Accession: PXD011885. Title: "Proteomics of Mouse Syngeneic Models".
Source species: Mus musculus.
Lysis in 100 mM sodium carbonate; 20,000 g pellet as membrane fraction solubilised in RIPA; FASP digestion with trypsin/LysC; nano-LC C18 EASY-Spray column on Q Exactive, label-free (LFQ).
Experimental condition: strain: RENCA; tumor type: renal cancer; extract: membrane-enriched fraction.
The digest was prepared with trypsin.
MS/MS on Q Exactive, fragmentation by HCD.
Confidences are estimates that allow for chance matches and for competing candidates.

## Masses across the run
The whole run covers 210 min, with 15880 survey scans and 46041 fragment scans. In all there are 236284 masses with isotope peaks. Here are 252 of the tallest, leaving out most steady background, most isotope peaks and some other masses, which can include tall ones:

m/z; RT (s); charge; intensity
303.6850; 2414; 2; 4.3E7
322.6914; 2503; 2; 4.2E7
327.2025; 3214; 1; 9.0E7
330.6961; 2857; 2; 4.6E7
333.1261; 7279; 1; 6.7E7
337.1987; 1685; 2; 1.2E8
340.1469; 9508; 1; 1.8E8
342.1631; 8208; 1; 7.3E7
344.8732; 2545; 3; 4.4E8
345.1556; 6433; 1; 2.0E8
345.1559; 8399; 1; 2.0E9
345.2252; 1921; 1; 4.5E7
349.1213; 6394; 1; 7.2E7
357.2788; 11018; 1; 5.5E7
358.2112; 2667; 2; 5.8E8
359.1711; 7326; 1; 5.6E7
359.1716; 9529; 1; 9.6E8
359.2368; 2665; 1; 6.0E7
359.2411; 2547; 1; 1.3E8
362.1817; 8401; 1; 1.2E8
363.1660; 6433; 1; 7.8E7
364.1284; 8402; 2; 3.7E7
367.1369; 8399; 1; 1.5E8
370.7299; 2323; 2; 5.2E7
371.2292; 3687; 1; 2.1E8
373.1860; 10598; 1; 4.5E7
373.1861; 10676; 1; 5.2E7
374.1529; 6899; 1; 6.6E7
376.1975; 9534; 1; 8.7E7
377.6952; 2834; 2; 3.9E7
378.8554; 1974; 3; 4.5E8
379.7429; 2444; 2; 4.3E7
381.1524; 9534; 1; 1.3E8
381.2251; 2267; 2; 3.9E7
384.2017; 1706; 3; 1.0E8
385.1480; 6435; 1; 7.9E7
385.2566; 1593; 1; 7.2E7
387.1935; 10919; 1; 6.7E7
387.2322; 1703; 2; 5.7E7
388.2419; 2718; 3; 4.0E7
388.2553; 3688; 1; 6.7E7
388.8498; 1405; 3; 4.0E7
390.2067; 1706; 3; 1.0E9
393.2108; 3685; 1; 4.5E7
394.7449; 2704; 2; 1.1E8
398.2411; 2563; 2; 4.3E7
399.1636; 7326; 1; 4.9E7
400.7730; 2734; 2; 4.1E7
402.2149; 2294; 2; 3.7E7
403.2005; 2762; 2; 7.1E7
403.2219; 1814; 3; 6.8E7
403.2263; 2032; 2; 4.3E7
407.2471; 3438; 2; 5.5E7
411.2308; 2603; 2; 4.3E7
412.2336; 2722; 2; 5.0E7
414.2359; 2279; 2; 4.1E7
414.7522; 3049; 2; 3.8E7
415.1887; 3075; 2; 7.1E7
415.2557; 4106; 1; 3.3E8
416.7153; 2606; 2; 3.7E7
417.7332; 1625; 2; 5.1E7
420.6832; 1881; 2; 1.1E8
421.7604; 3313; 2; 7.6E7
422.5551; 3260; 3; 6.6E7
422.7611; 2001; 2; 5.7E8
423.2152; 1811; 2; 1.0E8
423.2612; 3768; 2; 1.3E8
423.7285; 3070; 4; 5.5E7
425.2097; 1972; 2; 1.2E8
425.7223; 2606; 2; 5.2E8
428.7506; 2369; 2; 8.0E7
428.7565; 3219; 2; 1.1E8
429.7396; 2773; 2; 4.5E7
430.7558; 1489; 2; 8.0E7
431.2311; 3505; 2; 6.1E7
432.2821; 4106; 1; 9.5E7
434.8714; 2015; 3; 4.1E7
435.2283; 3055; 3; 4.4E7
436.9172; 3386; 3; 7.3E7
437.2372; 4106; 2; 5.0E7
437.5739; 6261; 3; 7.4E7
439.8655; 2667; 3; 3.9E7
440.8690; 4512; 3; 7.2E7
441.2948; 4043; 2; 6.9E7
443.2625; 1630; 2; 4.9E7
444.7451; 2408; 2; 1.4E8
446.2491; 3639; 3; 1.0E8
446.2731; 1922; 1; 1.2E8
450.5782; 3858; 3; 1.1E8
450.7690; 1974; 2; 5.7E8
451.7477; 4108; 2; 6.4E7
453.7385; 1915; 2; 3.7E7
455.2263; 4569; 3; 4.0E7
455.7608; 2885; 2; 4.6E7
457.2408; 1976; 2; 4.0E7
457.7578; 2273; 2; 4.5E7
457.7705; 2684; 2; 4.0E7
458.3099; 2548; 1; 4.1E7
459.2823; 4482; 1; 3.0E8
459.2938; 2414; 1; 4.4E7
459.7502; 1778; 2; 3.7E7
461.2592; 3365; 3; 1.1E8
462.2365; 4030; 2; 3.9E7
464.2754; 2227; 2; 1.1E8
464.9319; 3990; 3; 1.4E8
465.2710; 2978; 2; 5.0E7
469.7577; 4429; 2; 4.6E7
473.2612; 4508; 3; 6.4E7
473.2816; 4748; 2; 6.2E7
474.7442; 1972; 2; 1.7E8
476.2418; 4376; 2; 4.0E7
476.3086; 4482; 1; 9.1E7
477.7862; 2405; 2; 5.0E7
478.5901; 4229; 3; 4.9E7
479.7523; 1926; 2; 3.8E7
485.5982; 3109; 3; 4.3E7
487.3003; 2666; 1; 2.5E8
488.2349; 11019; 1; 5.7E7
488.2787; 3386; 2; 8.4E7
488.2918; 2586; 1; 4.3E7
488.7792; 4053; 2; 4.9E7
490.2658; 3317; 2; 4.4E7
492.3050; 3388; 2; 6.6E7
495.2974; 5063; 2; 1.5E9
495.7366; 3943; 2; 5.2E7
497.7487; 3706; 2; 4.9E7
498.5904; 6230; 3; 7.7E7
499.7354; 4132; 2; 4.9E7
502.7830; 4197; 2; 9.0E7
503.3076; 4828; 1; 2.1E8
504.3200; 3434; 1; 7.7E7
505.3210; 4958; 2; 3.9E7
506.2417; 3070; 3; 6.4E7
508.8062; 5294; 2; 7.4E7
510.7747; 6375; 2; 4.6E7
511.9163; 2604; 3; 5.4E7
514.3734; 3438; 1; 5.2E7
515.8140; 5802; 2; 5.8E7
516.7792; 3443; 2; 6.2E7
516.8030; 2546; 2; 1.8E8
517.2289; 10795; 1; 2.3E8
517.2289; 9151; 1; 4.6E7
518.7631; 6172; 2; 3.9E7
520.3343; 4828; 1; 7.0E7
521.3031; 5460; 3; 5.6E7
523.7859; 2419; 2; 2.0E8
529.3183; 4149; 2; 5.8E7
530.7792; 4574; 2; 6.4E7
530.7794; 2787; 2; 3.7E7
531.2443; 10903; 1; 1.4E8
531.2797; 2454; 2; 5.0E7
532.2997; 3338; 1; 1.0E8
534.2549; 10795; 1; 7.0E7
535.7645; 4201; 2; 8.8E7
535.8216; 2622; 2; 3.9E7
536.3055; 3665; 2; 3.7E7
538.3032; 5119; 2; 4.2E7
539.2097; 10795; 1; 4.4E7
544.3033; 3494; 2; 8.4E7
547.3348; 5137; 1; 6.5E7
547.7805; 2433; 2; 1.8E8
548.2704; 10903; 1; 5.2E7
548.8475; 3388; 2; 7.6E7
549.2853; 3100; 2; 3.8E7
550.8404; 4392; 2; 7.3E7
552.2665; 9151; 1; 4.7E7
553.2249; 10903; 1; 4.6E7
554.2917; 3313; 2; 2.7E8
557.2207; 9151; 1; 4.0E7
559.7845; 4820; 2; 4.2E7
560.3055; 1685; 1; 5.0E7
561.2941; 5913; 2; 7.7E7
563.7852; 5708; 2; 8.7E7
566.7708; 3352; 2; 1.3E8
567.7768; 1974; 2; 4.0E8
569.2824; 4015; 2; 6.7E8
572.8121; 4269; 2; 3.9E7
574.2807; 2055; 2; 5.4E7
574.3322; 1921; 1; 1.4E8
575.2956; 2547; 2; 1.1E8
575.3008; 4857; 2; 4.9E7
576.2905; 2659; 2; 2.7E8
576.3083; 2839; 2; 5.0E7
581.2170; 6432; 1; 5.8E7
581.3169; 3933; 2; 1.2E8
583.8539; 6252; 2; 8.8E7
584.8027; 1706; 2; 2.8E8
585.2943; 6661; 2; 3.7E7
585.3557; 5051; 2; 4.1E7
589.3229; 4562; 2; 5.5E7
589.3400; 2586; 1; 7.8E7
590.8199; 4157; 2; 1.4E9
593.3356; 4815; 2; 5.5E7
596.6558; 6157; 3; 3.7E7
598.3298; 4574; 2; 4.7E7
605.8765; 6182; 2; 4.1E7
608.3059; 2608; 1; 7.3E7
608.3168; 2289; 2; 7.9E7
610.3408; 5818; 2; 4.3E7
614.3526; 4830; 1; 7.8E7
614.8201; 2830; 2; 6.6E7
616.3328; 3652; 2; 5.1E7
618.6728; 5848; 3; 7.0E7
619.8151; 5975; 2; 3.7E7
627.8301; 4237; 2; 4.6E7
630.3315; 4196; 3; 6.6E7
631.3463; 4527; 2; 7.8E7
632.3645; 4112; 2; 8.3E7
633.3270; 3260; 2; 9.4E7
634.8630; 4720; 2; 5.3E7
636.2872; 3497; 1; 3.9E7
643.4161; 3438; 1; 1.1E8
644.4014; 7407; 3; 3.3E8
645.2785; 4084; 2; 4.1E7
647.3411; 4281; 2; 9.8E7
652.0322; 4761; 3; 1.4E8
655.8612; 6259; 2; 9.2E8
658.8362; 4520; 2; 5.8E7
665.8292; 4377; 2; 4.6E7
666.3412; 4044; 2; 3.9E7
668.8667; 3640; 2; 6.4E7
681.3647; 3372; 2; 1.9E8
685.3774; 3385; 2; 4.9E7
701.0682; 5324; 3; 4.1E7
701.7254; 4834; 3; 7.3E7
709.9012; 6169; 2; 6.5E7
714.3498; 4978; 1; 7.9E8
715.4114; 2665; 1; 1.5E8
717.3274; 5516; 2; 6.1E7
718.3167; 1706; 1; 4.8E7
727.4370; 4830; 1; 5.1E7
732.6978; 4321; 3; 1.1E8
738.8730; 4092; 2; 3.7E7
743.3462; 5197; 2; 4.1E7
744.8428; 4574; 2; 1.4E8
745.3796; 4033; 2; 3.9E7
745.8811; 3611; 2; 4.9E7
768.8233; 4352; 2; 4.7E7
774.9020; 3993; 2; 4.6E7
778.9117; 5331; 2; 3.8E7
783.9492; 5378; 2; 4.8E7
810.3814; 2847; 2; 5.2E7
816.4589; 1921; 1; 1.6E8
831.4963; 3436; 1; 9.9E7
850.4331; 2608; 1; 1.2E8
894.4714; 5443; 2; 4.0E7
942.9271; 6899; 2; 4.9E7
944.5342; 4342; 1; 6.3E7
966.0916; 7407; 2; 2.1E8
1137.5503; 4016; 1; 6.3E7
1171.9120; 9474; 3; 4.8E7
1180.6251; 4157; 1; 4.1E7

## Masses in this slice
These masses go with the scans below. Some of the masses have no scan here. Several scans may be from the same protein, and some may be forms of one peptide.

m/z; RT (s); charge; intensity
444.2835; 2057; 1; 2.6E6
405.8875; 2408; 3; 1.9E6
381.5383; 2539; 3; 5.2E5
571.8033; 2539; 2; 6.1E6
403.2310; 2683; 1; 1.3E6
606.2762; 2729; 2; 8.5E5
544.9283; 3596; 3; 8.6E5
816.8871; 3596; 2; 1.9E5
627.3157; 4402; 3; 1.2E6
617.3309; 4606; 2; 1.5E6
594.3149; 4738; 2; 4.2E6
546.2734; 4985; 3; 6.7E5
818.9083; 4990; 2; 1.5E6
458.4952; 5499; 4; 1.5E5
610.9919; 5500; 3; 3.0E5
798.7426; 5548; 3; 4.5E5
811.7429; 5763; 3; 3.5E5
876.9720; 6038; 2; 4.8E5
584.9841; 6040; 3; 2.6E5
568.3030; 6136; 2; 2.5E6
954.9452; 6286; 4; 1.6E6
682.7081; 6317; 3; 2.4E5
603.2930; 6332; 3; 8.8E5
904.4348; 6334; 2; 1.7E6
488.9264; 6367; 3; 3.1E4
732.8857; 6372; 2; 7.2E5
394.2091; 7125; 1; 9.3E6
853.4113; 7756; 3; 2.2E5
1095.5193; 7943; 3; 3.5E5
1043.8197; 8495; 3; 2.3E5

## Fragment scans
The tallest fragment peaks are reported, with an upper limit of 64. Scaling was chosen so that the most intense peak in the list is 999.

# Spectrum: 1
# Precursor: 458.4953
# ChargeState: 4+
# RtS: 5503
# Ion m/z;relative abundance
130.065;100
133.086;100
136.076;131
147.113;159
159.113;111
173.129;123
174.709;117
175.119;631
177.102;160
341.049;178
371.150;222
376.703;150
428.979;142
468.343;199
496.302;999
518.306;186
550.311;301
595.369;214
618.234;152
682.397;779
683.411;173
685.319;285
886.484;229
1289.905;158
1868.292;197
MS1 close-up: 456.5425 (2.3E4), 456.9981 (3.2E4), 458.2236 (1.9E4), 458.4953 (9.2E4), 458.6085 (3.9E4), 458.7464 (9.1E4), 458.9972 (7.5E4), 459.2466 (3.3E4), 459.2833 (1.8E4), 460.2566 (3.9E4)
Ions assigned: y1 = 175.12; y4 = 496.30; y5 = 595.37; y6 = 682.40; y8 = 886.48; b7 = 685.32
Leading candidate: KEGEPGSLFGFSVALHR (fairly high)
From: Integrin alpha-7 (Itga7, Q61738)

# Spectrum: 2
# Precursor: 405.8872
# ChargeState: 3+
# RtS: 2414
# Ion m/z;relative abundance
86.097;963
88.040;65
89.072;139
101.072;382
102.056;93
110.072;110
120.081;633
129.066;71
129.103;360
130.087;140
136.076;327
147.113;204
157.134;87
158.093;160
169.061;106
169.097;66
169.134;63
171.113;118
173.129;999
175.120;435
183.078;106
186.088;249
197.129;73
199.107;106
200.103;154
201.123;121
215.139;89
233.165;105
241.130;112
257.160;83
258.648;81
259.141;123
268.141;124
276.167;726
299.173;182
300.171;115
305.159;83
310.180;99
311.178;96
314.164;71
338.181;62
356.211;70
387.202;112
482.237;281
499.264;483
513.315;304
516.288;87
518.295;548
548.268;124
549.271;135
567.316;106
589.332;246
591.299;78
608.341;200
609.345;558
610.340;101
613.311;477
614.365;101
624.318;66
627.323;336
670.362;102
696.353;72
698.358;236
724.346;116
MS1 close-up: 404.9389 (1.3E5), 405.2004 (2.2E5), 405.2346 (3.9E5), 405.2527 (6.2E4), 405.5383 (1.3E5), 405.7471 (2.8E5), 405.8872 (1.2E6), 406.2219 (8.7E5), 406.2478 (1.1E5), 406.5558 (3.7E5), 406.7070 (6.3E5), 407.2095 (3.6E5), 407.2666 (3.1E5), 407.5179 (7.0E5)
Ions assigned: y1 = 175.12; y2 = 276.17; y4 = 518.30; y5 = 589.33; b4 = 499.26; b5 = 627.32; b5++ = 314.16; b6 = 698.36; y1-NH3 = 158.09; y2-NH3 = 259.14; y3-H2O = 387.20; b2-NH3 = 268.14; b4-NH3 = 482.24; b4-H2O++ = 241.13; b5-H2O++ = 305.16; a1 = 101.07; a6 = 670.36; internal QA = 200.10; Imm-L/I = 86.10; Imm-D = 88.04; Imm-E = 102.06
Leading candidate: QRVDQALETR (high)
From: Integrin alpha-7 (Itga7, Q61738)

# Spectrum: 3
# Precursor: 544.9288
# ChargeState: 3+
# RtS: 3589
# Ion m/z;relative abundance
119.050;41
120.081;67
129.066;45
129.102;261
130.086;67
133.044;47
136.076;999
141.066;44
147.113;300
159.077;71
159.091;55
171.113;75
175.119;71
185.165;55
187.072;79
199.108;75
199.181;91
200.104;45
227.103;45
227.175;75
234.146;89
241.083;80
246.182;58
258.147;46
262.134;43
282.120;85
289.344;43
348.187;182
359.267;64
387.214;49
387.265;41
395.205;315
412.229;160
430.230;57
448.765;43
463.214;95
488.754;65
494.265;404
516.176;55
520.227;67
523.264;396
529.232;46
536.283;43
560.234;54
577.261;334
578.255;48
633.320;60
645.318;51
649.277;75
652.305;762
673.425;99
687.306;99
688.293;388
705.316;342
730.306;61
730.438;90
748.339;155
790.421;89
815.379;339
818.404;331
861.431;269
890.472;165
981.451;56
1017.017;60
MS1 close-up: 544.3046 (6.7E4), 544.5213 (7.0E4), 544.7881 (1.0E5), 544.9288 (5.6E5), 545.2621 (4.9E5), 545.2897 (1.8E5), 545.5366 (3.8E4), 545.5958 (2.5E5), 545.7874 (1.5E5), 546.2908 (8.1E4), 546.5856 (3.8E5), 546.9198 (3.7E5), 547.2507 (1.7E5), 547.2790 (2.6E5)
Ions assigned: y1 = 147.11; y2 = 234.15; y4 = 348.19; y5 = 463.21; y6 = 577.26; y7 = 705.32; y8 = 818.40; y9 = 981.45; b3 = 282.12; b4 = 395.21; b5 = 523.26; b5++ = 262.13; b6 = 652.31; b7 = 815.38; y1-H2O = 129.10; y1-NH3 = 130.09; y6-NH3 = 560.23; y7-H2O = 687.31; y7-NH3 = 688.29; internal GSL = 258.15; Imm-Y = 136.08
Leading candidate: HGSLQEYLQNDGGSK (high)
From: Tyrosine-protein kinase FRK (Frk, Q922K9)
Probably mixed in: TPC(cam)EEILVK (2+), giving b2 = 199.11; y2 = 246.18; y3 = 359.27; b6 = 730.31; y6 = 730.44; y7 = 890.47

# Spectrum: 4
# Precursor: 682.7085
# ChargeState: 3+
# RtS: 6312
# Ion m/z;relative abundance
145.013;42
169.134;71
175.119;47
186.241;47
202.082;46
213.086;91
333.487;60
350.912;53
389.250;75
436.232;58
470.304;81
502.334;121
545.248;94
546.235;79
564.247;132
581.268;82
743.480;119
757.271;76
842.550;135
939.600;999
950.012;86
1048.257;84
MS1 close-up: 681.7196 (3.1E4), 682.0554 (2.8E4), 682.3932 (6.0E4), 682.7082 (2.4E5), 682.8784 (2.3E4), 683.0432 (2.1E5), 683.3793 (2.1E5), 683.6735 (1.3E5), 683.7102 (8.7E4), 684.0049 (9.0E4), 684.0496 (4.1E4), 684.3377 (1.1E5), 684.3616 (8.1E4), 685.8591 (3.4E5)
Ions assigned: y1 = 175.12; y3 = 389.25; y4 = 502.33; y6 = 743.48; y7 = 842.55; y8 = 939.60; y8++ = 470.30; b5 = 581.27; b5-NH3 = 564.25; b10-H2O++ = 545.25; internal SN = 202.08; internal PD = 213.09
Leading candidate: QHDLSPDSNLPVQLLTIR (fairly high)
From: E3 ubiquitin-protein ligase TM129 (Tmem129, Q8K304)

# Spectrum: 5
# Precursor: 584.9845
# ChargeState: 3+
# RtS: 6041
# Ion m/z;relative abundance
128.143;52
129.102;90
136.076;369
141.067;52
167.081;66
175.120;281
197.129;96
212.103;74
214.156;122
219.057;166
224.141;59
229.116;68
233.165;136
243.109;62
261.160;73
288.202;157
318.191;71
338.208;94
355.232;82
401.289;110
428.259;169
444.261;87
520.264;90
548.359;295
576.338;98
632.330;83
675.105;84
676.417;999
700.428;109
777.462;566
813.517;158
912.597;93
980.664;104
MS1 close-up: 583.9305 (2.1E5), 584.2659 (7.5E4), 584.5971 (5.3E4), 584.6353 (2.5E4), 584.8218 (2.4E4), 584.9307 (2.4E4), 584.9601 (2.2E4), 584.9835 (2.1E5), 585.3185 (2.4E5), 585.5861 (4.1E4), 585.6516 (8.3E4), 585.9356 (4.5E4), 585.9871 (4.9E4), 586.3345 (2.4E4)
Ions assigned: y1 = 175.12; y2 = 288.20; y3 = 401.29; y4 = 548.36; y6 = 676.42; y7 = 777.46; b3 = 355.23; y8-H2O++ = 444.26; b2-H2O = 224.14; b3-NH3 = 338.21; a2 = 214.16; internal FL-CO = 233.17; internal NQ = 243.11; internal FL = 261.16; Imm-Y = 136.08
Leading candidate: QLLYSENQTGAFLIR (high)
From: Tyrosine-protein kinase FRK (Frk, Q922K9)

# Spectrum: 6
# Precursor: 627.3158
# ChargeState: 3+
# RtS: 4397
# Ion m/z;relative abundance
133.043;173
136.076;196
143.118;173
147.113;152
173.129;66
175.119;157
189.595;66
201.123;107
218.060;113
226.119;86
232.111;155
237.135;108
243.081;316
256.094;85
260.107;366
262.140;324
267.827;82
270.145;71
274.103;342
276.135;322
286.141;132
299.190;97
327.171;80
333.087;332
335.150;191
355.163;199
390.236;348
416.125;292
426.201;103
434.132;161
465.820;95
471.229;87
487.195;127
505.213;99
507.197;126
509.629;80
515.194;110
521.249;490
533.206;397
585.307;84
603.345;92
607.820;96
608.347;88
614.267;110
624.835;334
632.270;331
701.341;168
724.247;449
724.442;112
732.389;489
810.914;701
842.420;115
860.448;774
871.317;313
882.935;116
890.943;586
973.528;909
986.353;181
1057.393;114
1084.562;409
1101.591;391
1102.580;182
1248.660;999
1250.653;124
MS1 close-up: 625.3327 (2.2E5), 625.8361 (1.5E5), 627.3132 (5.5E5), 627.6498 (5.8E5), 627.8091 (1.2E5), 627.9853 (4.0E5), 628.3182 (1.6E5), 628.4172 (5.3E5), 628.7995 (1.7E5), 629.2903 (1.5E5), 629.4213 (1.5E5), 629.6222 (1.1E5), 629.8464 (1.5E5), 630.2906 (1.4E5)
Ions assigned: y1 = 147.11; y2 = 262.14; y3 = 390.24; y5 = 603.35; y6 = 732.39; y7 = 860.45; y8 = 973.53; y9 = 1101.59; y10 = 1248.66; y10++ = 624.84; y14++ = 810.91; y15++ = 890.94; b2 = 260.11; b5 = 533.21; b6 = 632.27; y9-NH3 = 1084.56; b5-H2O = 515.19; b6-H2O = 614.27; a2 = 232.11; internal TV-CO = 173.13; internal TV = 201.12; internal C(cam)G = 218.06; internal GDT-H2O = 256.09; internal GDT = 274.10; internal FQ = 276.14; internal C(cam)GD = 333.09; internal C(cam)GDT = 434.13; Imm-C(cam) = 133.04
Leading candidate: VC(cam)GDTVFQLQENVKDK (high)
From: Integrin alpha-7 (Itga7, Q61738)

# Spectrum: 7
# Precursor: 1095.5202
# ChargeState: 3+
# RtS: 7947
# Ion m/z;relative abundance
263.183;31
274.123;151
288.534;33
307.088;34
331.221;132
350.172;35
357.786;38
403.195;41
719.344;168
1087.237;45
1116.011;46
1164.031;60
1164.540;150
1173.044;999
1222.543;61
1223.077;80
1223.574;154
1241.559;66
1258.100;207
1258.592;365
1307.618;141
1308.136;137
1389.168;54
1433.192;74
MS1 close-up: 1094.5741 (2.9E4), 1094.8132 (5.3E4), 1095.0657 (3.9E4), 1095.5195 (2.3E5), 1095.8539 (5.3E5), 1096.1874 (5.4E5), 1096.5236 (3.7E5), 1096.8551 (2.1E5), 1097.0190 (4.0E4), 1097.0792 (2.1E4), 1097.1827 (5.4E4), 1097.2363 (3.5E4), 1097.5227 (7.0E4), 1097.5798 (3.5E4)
Ions assigned: y2 = 331.22; y6 = 719.34; y10 = 1241.56; y21++ = 1173.04; y23++ = 1258.10; y24++ = 1307.62; y25++ = 1389.17; b2 = 274.12; y20-NH3++ = 1116.01; y21-H2O++ = 1164.03; y21-NH3++ = 1164.54; internal SYV = 350.17; y23++ iso1 = 1258.59
Leading candidate: IC(cam)FSYVAVPSSYSPSVALDYMLDGDTDRR (fairly high)
From: Integrin alpha-7 (Itga7, Q61738)

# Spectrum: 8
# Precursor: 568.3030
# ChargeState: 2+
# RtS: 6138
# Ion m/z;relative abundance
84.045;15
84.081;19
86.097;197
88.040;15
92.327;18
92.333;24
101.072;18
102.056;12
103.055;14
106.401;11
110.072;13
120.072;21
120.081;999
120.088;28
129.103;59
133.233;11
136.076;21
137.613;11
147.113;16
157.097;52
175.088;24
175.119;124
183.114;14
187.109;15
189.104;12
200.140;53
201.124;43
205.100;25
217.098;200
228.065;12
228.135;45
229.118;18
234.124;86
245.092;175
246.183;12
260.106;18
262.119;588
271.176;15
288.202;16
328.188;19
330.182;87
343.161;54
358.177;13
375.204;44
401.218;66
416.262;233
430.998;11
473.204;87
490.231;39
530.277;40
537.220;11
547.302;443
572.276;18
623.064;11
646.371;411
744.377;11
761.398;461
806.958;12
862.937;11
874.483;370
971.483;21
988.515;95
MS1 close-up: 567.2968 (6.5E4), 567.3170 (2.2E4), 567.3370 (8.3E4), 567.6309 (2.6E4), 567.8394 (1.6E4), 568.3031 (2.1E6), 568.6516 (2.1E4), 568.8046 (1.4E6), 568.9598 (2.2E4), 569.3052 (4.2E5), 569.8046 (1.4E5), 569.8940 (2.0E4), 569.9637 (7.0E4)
Ions assigned: y1 = 175.12; y2 = 288.20; y4 = 416.26; y5 = 547.30; y6 = 646.37; y7 = 761.40; y8 = 874.48; b2 = 262.12; b3 = 375.20; b4 = 490.23; y2-NH3 = 271.18; y5-NH3 = 530.28; y7-NH3 = 744.38; b2-NH3 = 245.09; b3-NH3 = 358.18; b4-NH3 = 473.20; b5-NH3 = 572.28; a2 = 234.12; internal NL-CO = 200.14; internal LD-CO = 201.12; internal NL = 228.14; internal LD = 229.12; internal MGA = 260.11; internal LDV = 328.19; internal NLD = 343.16; Imm-L/I = 86.10; Imm-D = 88.04; Imm-F = 120.08
Leading candidate: FNLDVMGAIR (high)
From: Integrin alpha-7 (Itga7, Q61738)

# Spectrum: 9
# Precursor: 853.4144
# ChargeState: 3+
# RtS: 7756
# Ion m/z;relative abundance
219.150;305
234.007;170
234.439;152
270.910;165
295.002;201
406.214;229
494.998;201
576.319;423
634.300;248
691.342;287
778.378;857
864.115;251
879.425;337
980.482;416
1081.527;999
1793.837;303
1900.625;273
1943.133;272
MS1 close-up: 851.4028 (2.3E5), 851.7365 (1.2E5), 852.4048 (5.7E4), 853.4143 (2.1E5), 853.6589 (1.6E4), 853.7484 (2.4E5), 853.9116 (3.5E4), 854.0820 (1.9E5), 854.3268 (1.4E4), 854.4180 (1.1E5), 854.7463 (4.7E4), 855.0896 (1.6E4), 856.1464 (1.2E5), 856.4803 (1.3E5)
Ions assigned: y3 = 406.21; y5 = 576.32; y6 = 691.34; y7 = 778.38; y8 = 879.43; y9 = 980.48; y10 = 1081.53; a2 = 219.15
Leading candidate: VFSTLNEFVNYYTTTSDGLC(cam)VK (fairly high)
From: Tyrosine-protein kinase FRK (Frk, Q922K9)

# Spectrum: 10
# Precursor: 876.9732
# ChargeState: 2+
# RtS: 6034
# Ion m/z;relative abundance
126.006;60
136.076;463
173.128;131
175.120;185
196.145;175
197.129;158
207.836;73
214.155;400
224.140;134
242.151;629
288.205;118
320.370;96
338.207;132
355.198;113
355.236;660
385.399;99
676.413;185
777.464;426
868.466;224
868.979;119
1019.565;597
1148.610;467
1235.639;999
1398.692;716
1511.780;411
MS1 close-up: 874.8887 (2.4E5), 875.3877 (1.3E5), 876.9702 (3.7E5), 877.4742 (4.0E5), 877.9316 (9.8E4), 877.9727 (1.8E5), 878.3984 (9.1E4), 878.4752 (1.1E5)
The same neutral mass as scan 5, in a different charge state and at about the same time. The peaks in common include that scan's b3, y1, y2, y6 and y7.
Ions assigned: y1 = 175.12; y2 = 288.21; y6 = 676.41; y7 = 777.46; y9 = 1019.57; y10 = 1148.61; y11 = 1235.64; y12 = 1398.69; y13 = 1511.78; b2 = 242.15; b3 = 355.24; b2-H2O = 224.14; b3-NH3 = 338.21; a2 = 214.16; parent-NH3++ = 868.47; Imm-Y = 136.08
Leading candidate: QLLYSENQTGAFLIR (high)
From: Tyrosine-protein kinase FRK (Frk, Q922K9)

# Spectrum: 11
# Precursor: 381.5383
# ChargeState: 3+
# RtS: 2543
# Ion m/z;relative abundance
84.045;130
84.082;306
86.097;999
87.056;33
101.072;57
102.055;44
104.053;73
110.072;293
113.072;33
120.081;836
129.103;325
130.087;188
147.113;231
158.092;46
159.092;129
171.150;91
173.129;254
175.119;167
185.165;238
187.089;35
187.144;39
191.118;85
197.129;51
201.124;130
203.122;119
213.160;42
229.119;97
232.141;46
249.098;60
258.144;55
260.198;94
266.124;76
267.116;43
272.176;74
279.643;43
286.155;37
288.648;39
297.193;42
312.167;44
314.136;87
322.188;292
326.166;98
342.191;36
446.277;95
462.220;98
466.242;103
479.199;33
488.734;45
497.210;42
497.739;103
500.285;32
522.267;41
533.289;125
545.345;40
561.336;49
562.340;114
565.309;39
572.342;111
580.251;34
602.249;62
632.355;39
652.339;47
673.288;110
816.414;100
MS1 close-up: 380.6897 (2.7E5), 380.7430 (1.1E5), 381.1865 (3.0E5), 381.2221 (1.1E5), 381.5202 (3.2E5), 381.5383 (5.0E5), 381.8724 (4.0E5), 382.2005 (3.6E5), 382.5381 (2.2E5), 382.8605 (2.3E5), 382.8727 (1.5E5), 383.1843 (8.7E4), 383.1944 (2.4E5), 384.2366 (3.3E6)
Ions assigned: y1 = 147.11; y2 = 260.20; y3 = 446.28; y4 = 545.35; b2 = 266.12; b5 = 497.21; y1-H2O = 129.10; y1-NH3 = 130.09; b2-NH3 = 249.10; b5-H2O = 479.20; b6-H2O = 580.25; internal GTV = 258.14; internal TVWL = 500.29; Imm-Q-NH3 = 84.05; Imm-K-NH3 = 84.08; Imm-L/I = 86.10; Imm-Q = 101.07; Imm-H = 110.07; Imm-W = 159.09
Leading candidate: HQSSGTVWLK (high)
From: Integrin alpha-7 (Itga7, Q61738)

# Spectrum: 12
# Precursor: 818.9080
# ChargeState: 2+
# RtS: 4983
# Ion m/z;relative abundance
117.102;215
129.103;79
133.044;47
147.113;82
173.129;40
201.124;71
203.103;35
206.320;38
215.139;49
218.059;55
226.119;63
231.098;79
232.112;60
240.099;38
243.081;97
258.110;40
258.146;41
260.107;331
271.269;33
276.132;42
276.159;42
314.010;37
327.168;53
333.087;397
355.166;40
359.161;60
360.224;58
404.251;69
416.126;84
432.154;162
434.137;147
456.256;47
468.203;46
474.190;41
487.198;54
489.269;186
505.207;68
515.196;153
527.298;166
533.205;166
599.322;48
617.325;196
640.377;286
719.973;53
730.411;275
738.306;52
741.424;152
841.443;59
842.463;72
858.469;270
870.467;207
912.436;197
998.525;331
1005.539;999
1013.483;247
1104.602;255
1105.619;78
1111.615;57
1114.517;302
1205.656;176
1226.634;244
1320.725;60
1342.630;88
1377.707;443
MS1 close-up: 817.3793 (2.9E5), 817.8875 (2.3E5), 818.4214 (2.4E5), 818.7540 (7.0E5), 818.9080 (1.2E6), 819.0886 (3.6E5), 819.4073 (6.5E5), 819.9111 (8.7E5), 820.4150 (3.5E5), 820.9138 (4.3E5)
Relative to scan 6, this peptide measures about 243.12 Da lighter. Shared peaks include scan 6's b2, b5 and y1. Shifted by that mass: that scan's y5 to 360.22 (y3 here), y6 to 489.27 (y4 here), y7 to 617.33 (y5 here), y8 to 730.41 (y6 here), y9 to 858.47 (y7 here).
Ions assigned: y1 = 147.11; y3 = 360.22; y4 = 489.27; y5 = 617.33; y6 = 730.41; y7 = 858.47; y8 = 1005.54; y9 = 1104.60; y10 = 1205.66; y12 = 1377.71; b2 = 260.11; b4 = 432.15; b5 = 533.21; y1-H2O = 129.10; y5-H2O = 599.32; y7-NH3 = 841.44; b5-H2O = 515.20; a2 = 232.11; a5 = 505.21; internal TV-CO = 173.13; internal TV = 201.12; internal C(cam)G = 218.06; internal QE-H2O = 240.10; internal QE = 258.11; internal C(cam)GD = 333.09; internal C(cam)GDT = 434.14; Imm-C(cam) = 133.04
Leading candidate: VC(cam)GDTVFQLQENVK (high)
From: Integrin alpha-7 (Itga7, Q61738)

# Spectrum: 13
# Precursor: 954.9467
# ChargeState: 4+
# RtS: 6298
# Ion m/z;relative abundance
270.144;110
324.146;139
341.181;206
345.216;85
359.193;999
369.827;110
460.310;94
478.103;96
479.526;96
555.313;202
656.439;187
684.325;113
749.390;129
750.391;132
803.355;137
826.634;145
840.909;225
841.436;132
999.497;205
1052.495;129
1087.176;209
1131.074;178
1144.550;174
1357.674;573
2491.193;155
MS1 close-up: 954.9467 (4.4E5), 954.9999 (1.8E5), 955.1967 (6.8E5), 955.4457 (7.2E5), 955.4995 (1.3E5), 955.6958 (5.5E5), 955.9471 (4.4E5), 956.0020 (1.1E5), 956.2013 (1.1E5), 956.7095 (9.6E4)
Ions assigned: y4 = 359.19; y6 = 555.31; y8 = 749.39; y14 = 1357.67; y16++ = 840.91; y20+++ = 684.33; y22++ = 1131.07; y4-H2O = 341.18; internal PAT = 270.14; internal WH = 324.15
Leading candidate: SNWGNSQWEGSDAHPILAADWHPELGPDGHPVPATA (low)
From: Integrin alpha-7 (Itga7, Q61738), if the peptide is right

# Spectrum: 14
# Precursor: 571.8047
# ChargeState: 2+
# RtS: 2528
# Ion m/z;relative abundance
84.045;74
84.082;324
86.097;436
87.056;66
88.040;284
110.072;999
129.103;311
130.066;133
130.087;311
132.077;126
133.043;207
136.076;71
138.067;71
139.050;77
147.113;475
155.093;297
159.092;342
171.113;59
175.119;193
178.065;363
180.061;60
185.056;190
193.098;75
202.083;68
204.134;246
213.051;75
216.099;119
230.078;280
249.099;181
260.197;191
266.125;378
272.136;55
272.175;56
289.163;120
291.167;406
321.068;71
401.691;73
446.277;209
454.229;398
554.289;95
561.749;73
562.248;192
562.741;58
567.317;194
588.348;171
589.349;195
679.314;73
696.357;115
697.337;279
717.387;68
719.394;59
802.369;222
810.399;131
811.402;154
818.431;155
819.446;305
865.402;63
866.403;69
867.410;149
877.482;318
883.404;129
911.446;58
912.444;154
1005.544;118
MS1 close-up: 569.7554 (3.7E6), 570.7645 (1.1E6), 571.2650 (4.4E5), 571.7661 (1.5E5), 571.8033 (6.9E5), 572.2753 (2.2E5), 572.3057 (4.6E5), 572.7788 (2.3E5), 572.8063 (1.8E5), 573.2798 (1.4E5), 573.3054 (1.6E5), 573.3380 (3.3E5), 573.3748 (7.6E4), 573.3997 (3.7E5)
Same neutral mass as scan 11, at another charge and at about the same time. Shared peaks include that scan's b2, y1, y2 and y3.
Ions assigned: y1 = 147.11; y2 = 260.20; y3 = 446.28; y8 = 877.48; y9 = 1005.54; b2 = 266.13; b7 = 697.34; b8 = 883.40; y1-H2O = 129.10; y1-NH3 = 130.09; b2-NH3 = 249.10; b7-H2O = 679.31; b8-H2O = 865.40; Imm-Q-NH3 = 84.05; Imm-K-NH3 = 84.08; Imm-L/I = 86.10; Imm-H = 110.07; Imm-W = 159.09; b8-H2O iso1 = 866.40
Leading candidate: HQSSGTVWLK (high)
From: Integrin alpha-7 (Itga7, Q61738)
Probably mixed in: DNTNEIYSGK (2+), giving y2 = 204.13; b2 = 230.08; y3 = 291.17; y4 = 454.23; y5 = 567.32; y6 = 696.36; y7 = 810.40; y8 = 911.45

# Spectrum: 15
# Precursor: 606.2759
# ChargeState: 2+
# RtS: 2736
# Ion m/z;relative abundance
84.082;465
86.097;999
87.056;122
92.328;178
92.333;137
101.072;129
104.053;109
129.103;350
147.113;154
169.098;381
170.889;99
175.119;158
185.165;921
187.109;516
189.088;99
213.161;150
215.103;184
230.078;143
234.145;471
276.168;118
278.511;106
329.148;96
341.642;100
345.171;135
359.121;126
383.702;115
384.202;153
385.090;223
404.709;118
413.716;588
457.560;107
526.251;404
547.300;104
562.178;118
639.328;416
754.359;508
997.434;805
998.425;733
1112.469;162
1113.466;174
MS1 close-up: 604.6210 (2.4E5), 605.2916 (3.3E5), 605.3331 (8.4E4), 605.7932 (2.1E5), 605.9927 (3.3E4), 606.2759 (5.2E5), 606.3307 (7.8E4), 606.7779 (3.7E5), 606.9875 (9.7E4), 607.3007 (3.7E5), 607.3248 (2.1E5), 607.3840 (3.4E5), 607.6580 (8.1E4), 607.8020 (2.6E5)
Ions assigned: y1 = 147.11; y2 = 234.15; y4 = 526.25; y5 = 639.33; y6 = 754.36; y8 = 997.43; y9 = 1112.47; b2 = 215.10; b3 = 329.15; y1-H2O = 129.10; y3-H2O = 345.17; a2 = 187.11; internal DN = 230.08; internal DNE = 359.12; Imm-K-NH3 = 84.08; Imm-L/I = 86.10; Imm-N = 87.06; y9 iso1 = 1113.47
Leading candidate: VDNEDIYESK (high)
From: Tyrosine-protein kinase FRK (Frk, Q922K9)

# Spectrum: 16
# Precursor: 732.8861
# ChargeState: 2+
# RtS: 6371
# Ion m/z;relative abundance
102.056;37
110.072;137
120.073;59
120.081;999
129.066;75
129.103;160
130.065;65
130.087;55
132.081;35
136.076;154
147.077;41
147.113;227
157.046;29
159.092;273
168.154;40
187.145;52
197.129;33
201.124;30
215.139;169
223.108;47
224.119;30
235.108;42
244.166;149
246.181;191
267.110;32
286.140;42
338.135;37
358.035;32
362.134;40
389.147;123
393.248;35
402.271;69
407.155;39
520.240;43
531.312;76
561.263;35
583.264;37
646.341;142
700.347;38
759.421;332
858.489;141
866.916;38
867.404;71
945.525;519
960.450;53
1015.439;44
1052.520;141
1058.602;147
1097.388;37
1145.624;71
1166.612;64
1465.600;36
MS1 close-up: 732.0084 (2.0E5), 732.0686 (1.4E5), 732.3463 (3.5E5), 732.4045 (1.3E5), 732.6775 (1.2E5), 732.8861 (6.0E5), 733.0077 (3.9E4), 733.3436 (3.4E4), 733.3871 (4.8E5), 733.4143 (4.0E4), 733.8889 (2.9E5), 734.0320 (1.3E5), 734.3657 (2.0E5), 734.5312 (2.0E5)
Ions assigned: y1 = 147.11; y2 = 246.18; y4 = 402.27; y5 = 531.31; y6 = 646.34; y7 = 759.42; y8 = 858.49; y9 = 945.53; y10 = 1058.60; y11 = 1145.62; b4 = 407.16; b5 = 520.24; y1-H2O = 129.10; y1-NH3 = 130.09; b4-H2O = 389.15; internal SL = 201.12; internal FS = 235.11; internal EGV = 286.14; Imm-E = 102.06; Imm-F = 120.08
Leading candidate: GDFSLSVLDEGVVK (high)
From: Tyrosine-protein kinase FRK (Frk, Q922K9)

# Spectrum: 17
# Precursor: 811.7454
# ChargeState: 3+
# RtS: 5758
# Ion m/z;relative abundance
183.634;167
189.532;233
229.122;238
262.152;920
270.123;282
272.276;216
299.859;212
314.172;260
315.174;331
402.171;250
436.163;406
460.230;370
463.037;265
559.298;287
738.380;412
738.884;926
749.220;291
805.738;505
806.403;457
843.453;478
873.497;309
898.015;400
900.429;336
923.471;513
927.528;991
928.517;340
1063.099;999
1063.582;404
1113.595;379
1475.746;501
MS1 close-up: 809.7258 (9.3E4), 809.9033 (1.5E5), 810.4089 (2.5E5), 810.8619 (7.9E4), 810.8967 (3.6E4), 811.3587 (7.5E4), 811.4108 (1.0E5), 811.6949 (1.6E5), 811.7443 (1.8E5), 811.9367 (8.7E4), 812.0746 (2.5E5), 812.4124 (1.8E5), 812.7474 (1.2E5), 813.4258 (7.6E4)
Ions assigned: y2 = 262.15; y9 = 927.53; y11 = 1113.60; y15 = 1475.75; y15++ = 738.38; y17++ = 843.45; y18++ = 923.47; b3 = 402.17; parent-H2O+++ = 805.74
Leading candidate: QWSSVC(cam)PLPAGHGEPGIAVLDSR (fairly high)
From: Kelch-like protein 22 (Klhl22, Q99JN2)

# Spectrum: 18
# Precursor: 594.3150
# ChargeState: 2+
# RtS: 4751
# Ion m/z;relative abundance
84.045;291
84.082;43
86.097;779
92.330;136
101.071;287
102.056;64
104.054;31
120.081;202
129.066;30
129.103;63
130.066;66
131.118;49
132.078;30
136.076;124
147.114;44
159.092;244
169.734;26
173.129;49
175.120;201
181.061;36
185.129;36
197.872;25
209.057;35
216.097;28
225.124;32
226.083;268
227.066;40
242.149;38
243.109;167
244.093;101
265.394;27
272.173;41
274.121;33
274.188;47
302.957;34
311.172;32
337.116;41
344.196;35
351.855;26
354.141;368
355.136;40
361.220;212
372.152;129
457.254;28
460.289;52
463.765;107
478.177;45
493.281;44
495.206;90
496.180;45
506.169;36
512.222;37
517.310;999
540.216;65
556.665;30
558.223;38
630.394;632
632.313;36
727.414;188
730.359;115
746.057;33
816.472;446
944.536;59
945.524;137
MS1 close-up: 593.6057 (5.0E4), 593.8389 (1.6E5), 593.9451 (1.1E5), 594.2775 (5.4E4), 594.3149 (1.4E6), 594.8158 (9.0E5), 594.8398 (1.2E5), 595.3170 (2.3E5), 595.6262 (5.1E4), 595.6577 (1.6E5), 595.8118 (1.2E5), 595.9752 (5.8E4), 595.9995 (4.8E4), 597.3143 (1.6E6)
Ions assigned: y1 = 175.12; y2 = 274.19; y3 = 361.22; y4 = 460.29; y5 = 517.31; y6 = 630.39; y7 = 816.47; y8 = 944.54; b2 = 244.09; b3 = 372.15; y3-NH3 = 344.20; y8-H2O++ = 463.77; b2-H2O = 226.08; b2-NH3 = 227.07; b3-H2O = 354.14; b4-H2O = 540.22; a1 = 102.06; a2 = 216.10; internal NQ = 243.11; Imm-E-H2O = 84.05; Imm-L/I = 86.10; Imm-Q = 101.07; Imm-W = 159.09
Leading candidate: ENQWLGVSVR (high)
From: Integrin alpha-7 (Itga7, Q61738)

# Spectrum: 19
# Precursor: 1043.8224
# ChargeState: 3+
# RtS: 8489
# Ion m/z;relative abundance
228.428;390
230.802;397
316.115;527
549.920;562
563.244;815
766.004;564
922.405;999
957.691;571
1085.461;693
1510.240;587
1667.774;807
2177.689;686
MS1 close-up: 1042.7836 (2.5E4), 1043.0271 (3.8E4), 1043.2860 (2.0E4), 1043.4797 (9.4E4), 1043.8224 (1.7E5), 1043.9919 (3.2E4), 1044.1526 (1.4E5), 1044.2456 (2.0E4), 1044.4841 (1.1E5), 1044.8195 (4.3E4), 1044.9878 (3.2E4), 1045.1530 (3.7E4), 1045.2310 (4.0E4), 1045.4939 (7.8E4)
Ions assigned: y5 = 563.24; y8 = 922.41; y9 = 1085.46; y15 = 1667.77
Leading candidate: IC(cam)FSYVAVPSSYSPSVALDYMLDGDTDR picked at isotope +1 (low)
From: Integrin alpha-7 (Itga7, Q61738), if the peptide is right

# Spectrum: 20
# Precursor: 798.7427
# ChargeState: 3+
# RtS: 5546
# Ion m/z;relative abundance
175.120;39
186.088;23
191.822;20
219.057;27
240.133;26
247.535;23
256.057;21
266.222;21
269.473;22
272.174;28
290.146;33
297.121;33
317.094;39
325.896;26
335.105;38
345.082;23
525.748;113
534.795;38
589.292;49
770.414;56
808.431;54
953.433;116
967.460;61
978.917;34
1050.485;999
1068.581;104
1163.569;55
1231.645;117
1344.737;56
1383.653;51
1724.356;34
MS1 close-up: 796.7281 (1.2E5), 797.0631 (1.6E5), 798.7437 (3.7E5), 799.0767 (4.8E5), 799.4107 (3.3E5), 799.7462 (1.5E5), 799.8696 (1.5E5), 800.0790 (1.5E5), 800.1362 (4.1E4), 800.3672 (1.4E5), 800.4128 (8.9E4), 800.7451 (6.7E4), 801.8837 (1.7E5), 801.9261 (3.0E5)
Ions assigned: y1 = 175.12; y2 = 290.15; y5 = 589.29; y8 = 953.43; y9 = 1050.49; y9++ = 525.75; y10 = 1163.57; y12 = 1383.65; b8 = 770.41; b11 = 1068.58; b11++ = 534.80; b12 = 1231.65; b13 = 1344.74; internal GQ = 186.09
Leading candidate: KGTGLGQQLQGYIPSNYVAEDR (fairly high)
From: Tyrosine-protein kinase FRK (Frk, Q922K9)

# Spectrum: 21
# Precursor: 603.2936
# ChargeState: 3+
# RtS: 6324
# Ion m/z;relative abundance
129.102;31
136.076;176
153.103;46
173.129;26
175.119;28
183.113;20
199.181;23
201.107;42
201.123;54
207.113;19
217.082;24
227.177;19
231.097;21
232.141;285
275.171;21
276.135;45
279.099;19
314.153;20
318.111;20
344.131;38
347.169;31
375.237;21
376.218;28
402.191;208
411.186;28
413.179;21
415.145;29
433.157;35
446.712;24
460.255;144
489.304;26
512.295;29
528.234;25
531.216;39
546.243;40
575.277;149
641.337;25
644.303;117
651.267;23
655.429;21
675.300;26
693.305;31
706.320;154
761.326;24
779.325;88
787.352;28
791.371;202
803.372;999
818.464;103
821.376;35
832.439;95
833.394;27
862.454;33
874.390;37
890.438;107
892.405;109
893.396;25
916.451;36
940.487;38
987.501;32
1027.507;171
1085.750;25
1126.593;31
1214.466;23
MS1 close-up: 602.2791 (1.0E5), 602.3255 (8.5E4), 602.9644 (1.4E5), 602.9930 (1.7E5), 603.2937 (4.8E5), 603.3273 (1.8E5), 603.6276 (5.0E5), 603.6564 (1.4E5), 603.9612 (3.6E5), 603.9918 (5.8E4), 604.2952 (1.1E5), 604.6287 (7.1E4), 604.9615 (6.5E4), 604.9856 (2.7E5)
Ions assigned: y1 = 175.12; y2 = 232.14; y3 = 347.17; y4 = 460.26; y5 = 575.28; y6 = 706.32; y7 = 803.37; y7++ = 402.19; y8 = 916.45; y9 = 987.50; b2 = 201.12; b5 = 546.24; b6 = 693.31; b7 = 821.38; b8 = 892.41; b2-H2O = 183.11; b5-H2O = 528.23; b6-H2O = 675.30; b8-H2O = 874.39; a2 = 173.13; internal DT = 217.08; internal TE = 231.10; internal FQ = 276.14; internal PMD = 344.13; internal SDTE = 433.16
Leading candidate: ISDTEFQALPMDLDGR (high)
From: Integrin alpha-7 (Itga7, Q61738)

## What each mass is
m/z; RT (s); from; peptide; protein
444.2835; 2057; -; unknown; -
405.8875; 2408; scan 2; QRVDQALETR; Itga7
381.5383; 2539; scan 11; HQSSGTVWLK; Itga7
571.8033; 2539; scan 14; HQSSGTVWLK; Itga7
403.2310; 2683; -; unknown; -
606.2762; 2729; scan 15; VDNEDIYESK; Frk
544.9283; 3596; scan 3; HGSLQEYLQNDGGSK; Frk
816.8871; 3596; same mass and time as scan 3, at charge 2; HGSLQEYLQNDGGSK; Frk
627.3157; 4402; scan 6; VC(cam)GDTVFQLQENVKDK; Itga7
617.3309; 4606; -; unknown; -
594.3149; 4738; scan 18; ENQWLGVSVR; Itga7
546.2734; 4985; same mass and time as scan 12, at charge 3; VC(cam)GDTVFQLQENVK; Itga7
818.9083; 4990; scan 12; VC(cam)GDTVFQLQENVK; Itga7
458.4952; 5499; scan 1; KEGEPGSLFGFSVALHR; Itga7
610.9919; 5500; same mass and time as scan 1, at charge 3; KEGEPGSLFGFSVALHR; Itga7
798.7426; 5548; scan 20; KGTGLGQQLQGYIPSNYVAEDR; Frk
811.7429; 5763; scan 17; QWSSVC(cam)PLPAGHGEPGIAVLDSR; Klhl22
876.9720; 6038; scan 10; QLLYSENQTGAFLIR; Frk
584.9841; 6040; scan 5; QLLYSENQTGAFLIR; Frk
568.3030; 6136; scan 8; FNLDVMGAIR; Itga7
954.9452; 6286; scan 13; SNWGNSQWEGSDAHPILAADWHPELGPDGHPVPATA (uncertain); Itga7, if the peptide is right
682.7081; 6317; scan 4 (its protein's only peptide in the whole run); QHDLSPDSNLPVQLLTIR; Tmem129 (rests on one peptide)
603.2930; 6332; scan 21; ISDTEFQALPMDLDGR; Itga7
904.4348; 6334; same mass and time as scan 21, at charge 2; ISDTEFQALPMDLDGR; Itga7
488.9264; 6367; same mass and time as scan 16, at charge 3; GDFSLSVLDEGVVK; Frk
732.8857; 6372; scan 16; GDFSLSVLDEGVVK; Frk
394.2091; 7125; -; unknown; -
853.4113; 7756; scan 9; VFSTLNEFVNYYTTTSDGLC(cam)VK; Frk
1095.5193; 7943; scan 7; IC(cam)FSYVAVPSSYSPSVALDYMLDGDTDRR; Itga7
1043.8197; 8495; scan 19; IC(cam)FSYVAVPSSYSPSVALDYMLDGDTDR picked at isotope +1 (uncertain); Itga7, if the peptide is right

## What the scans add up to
- Scans 1, 2, 6, 7, 8, 11, 12, 14, 18 and 21: 9 peptides of Integrin alpha-7 (Itga7, Q61738). These scans cover residues 34-60, 120-129, 148-157, 551-579, 599-608, 614-629 and 702-717 of its 1179 residues. Scans 13 and 19 may belong here too.
- Scans 3, 5, 9, 10, 15, 16 and 20: 6 peptides of Tyrosine-protein kinase FRK (Frk, Q922K9). These scans cover residues 95-116, 136-150, 157-170, 189-210, 318-332 and 388-397 of its 512 residues.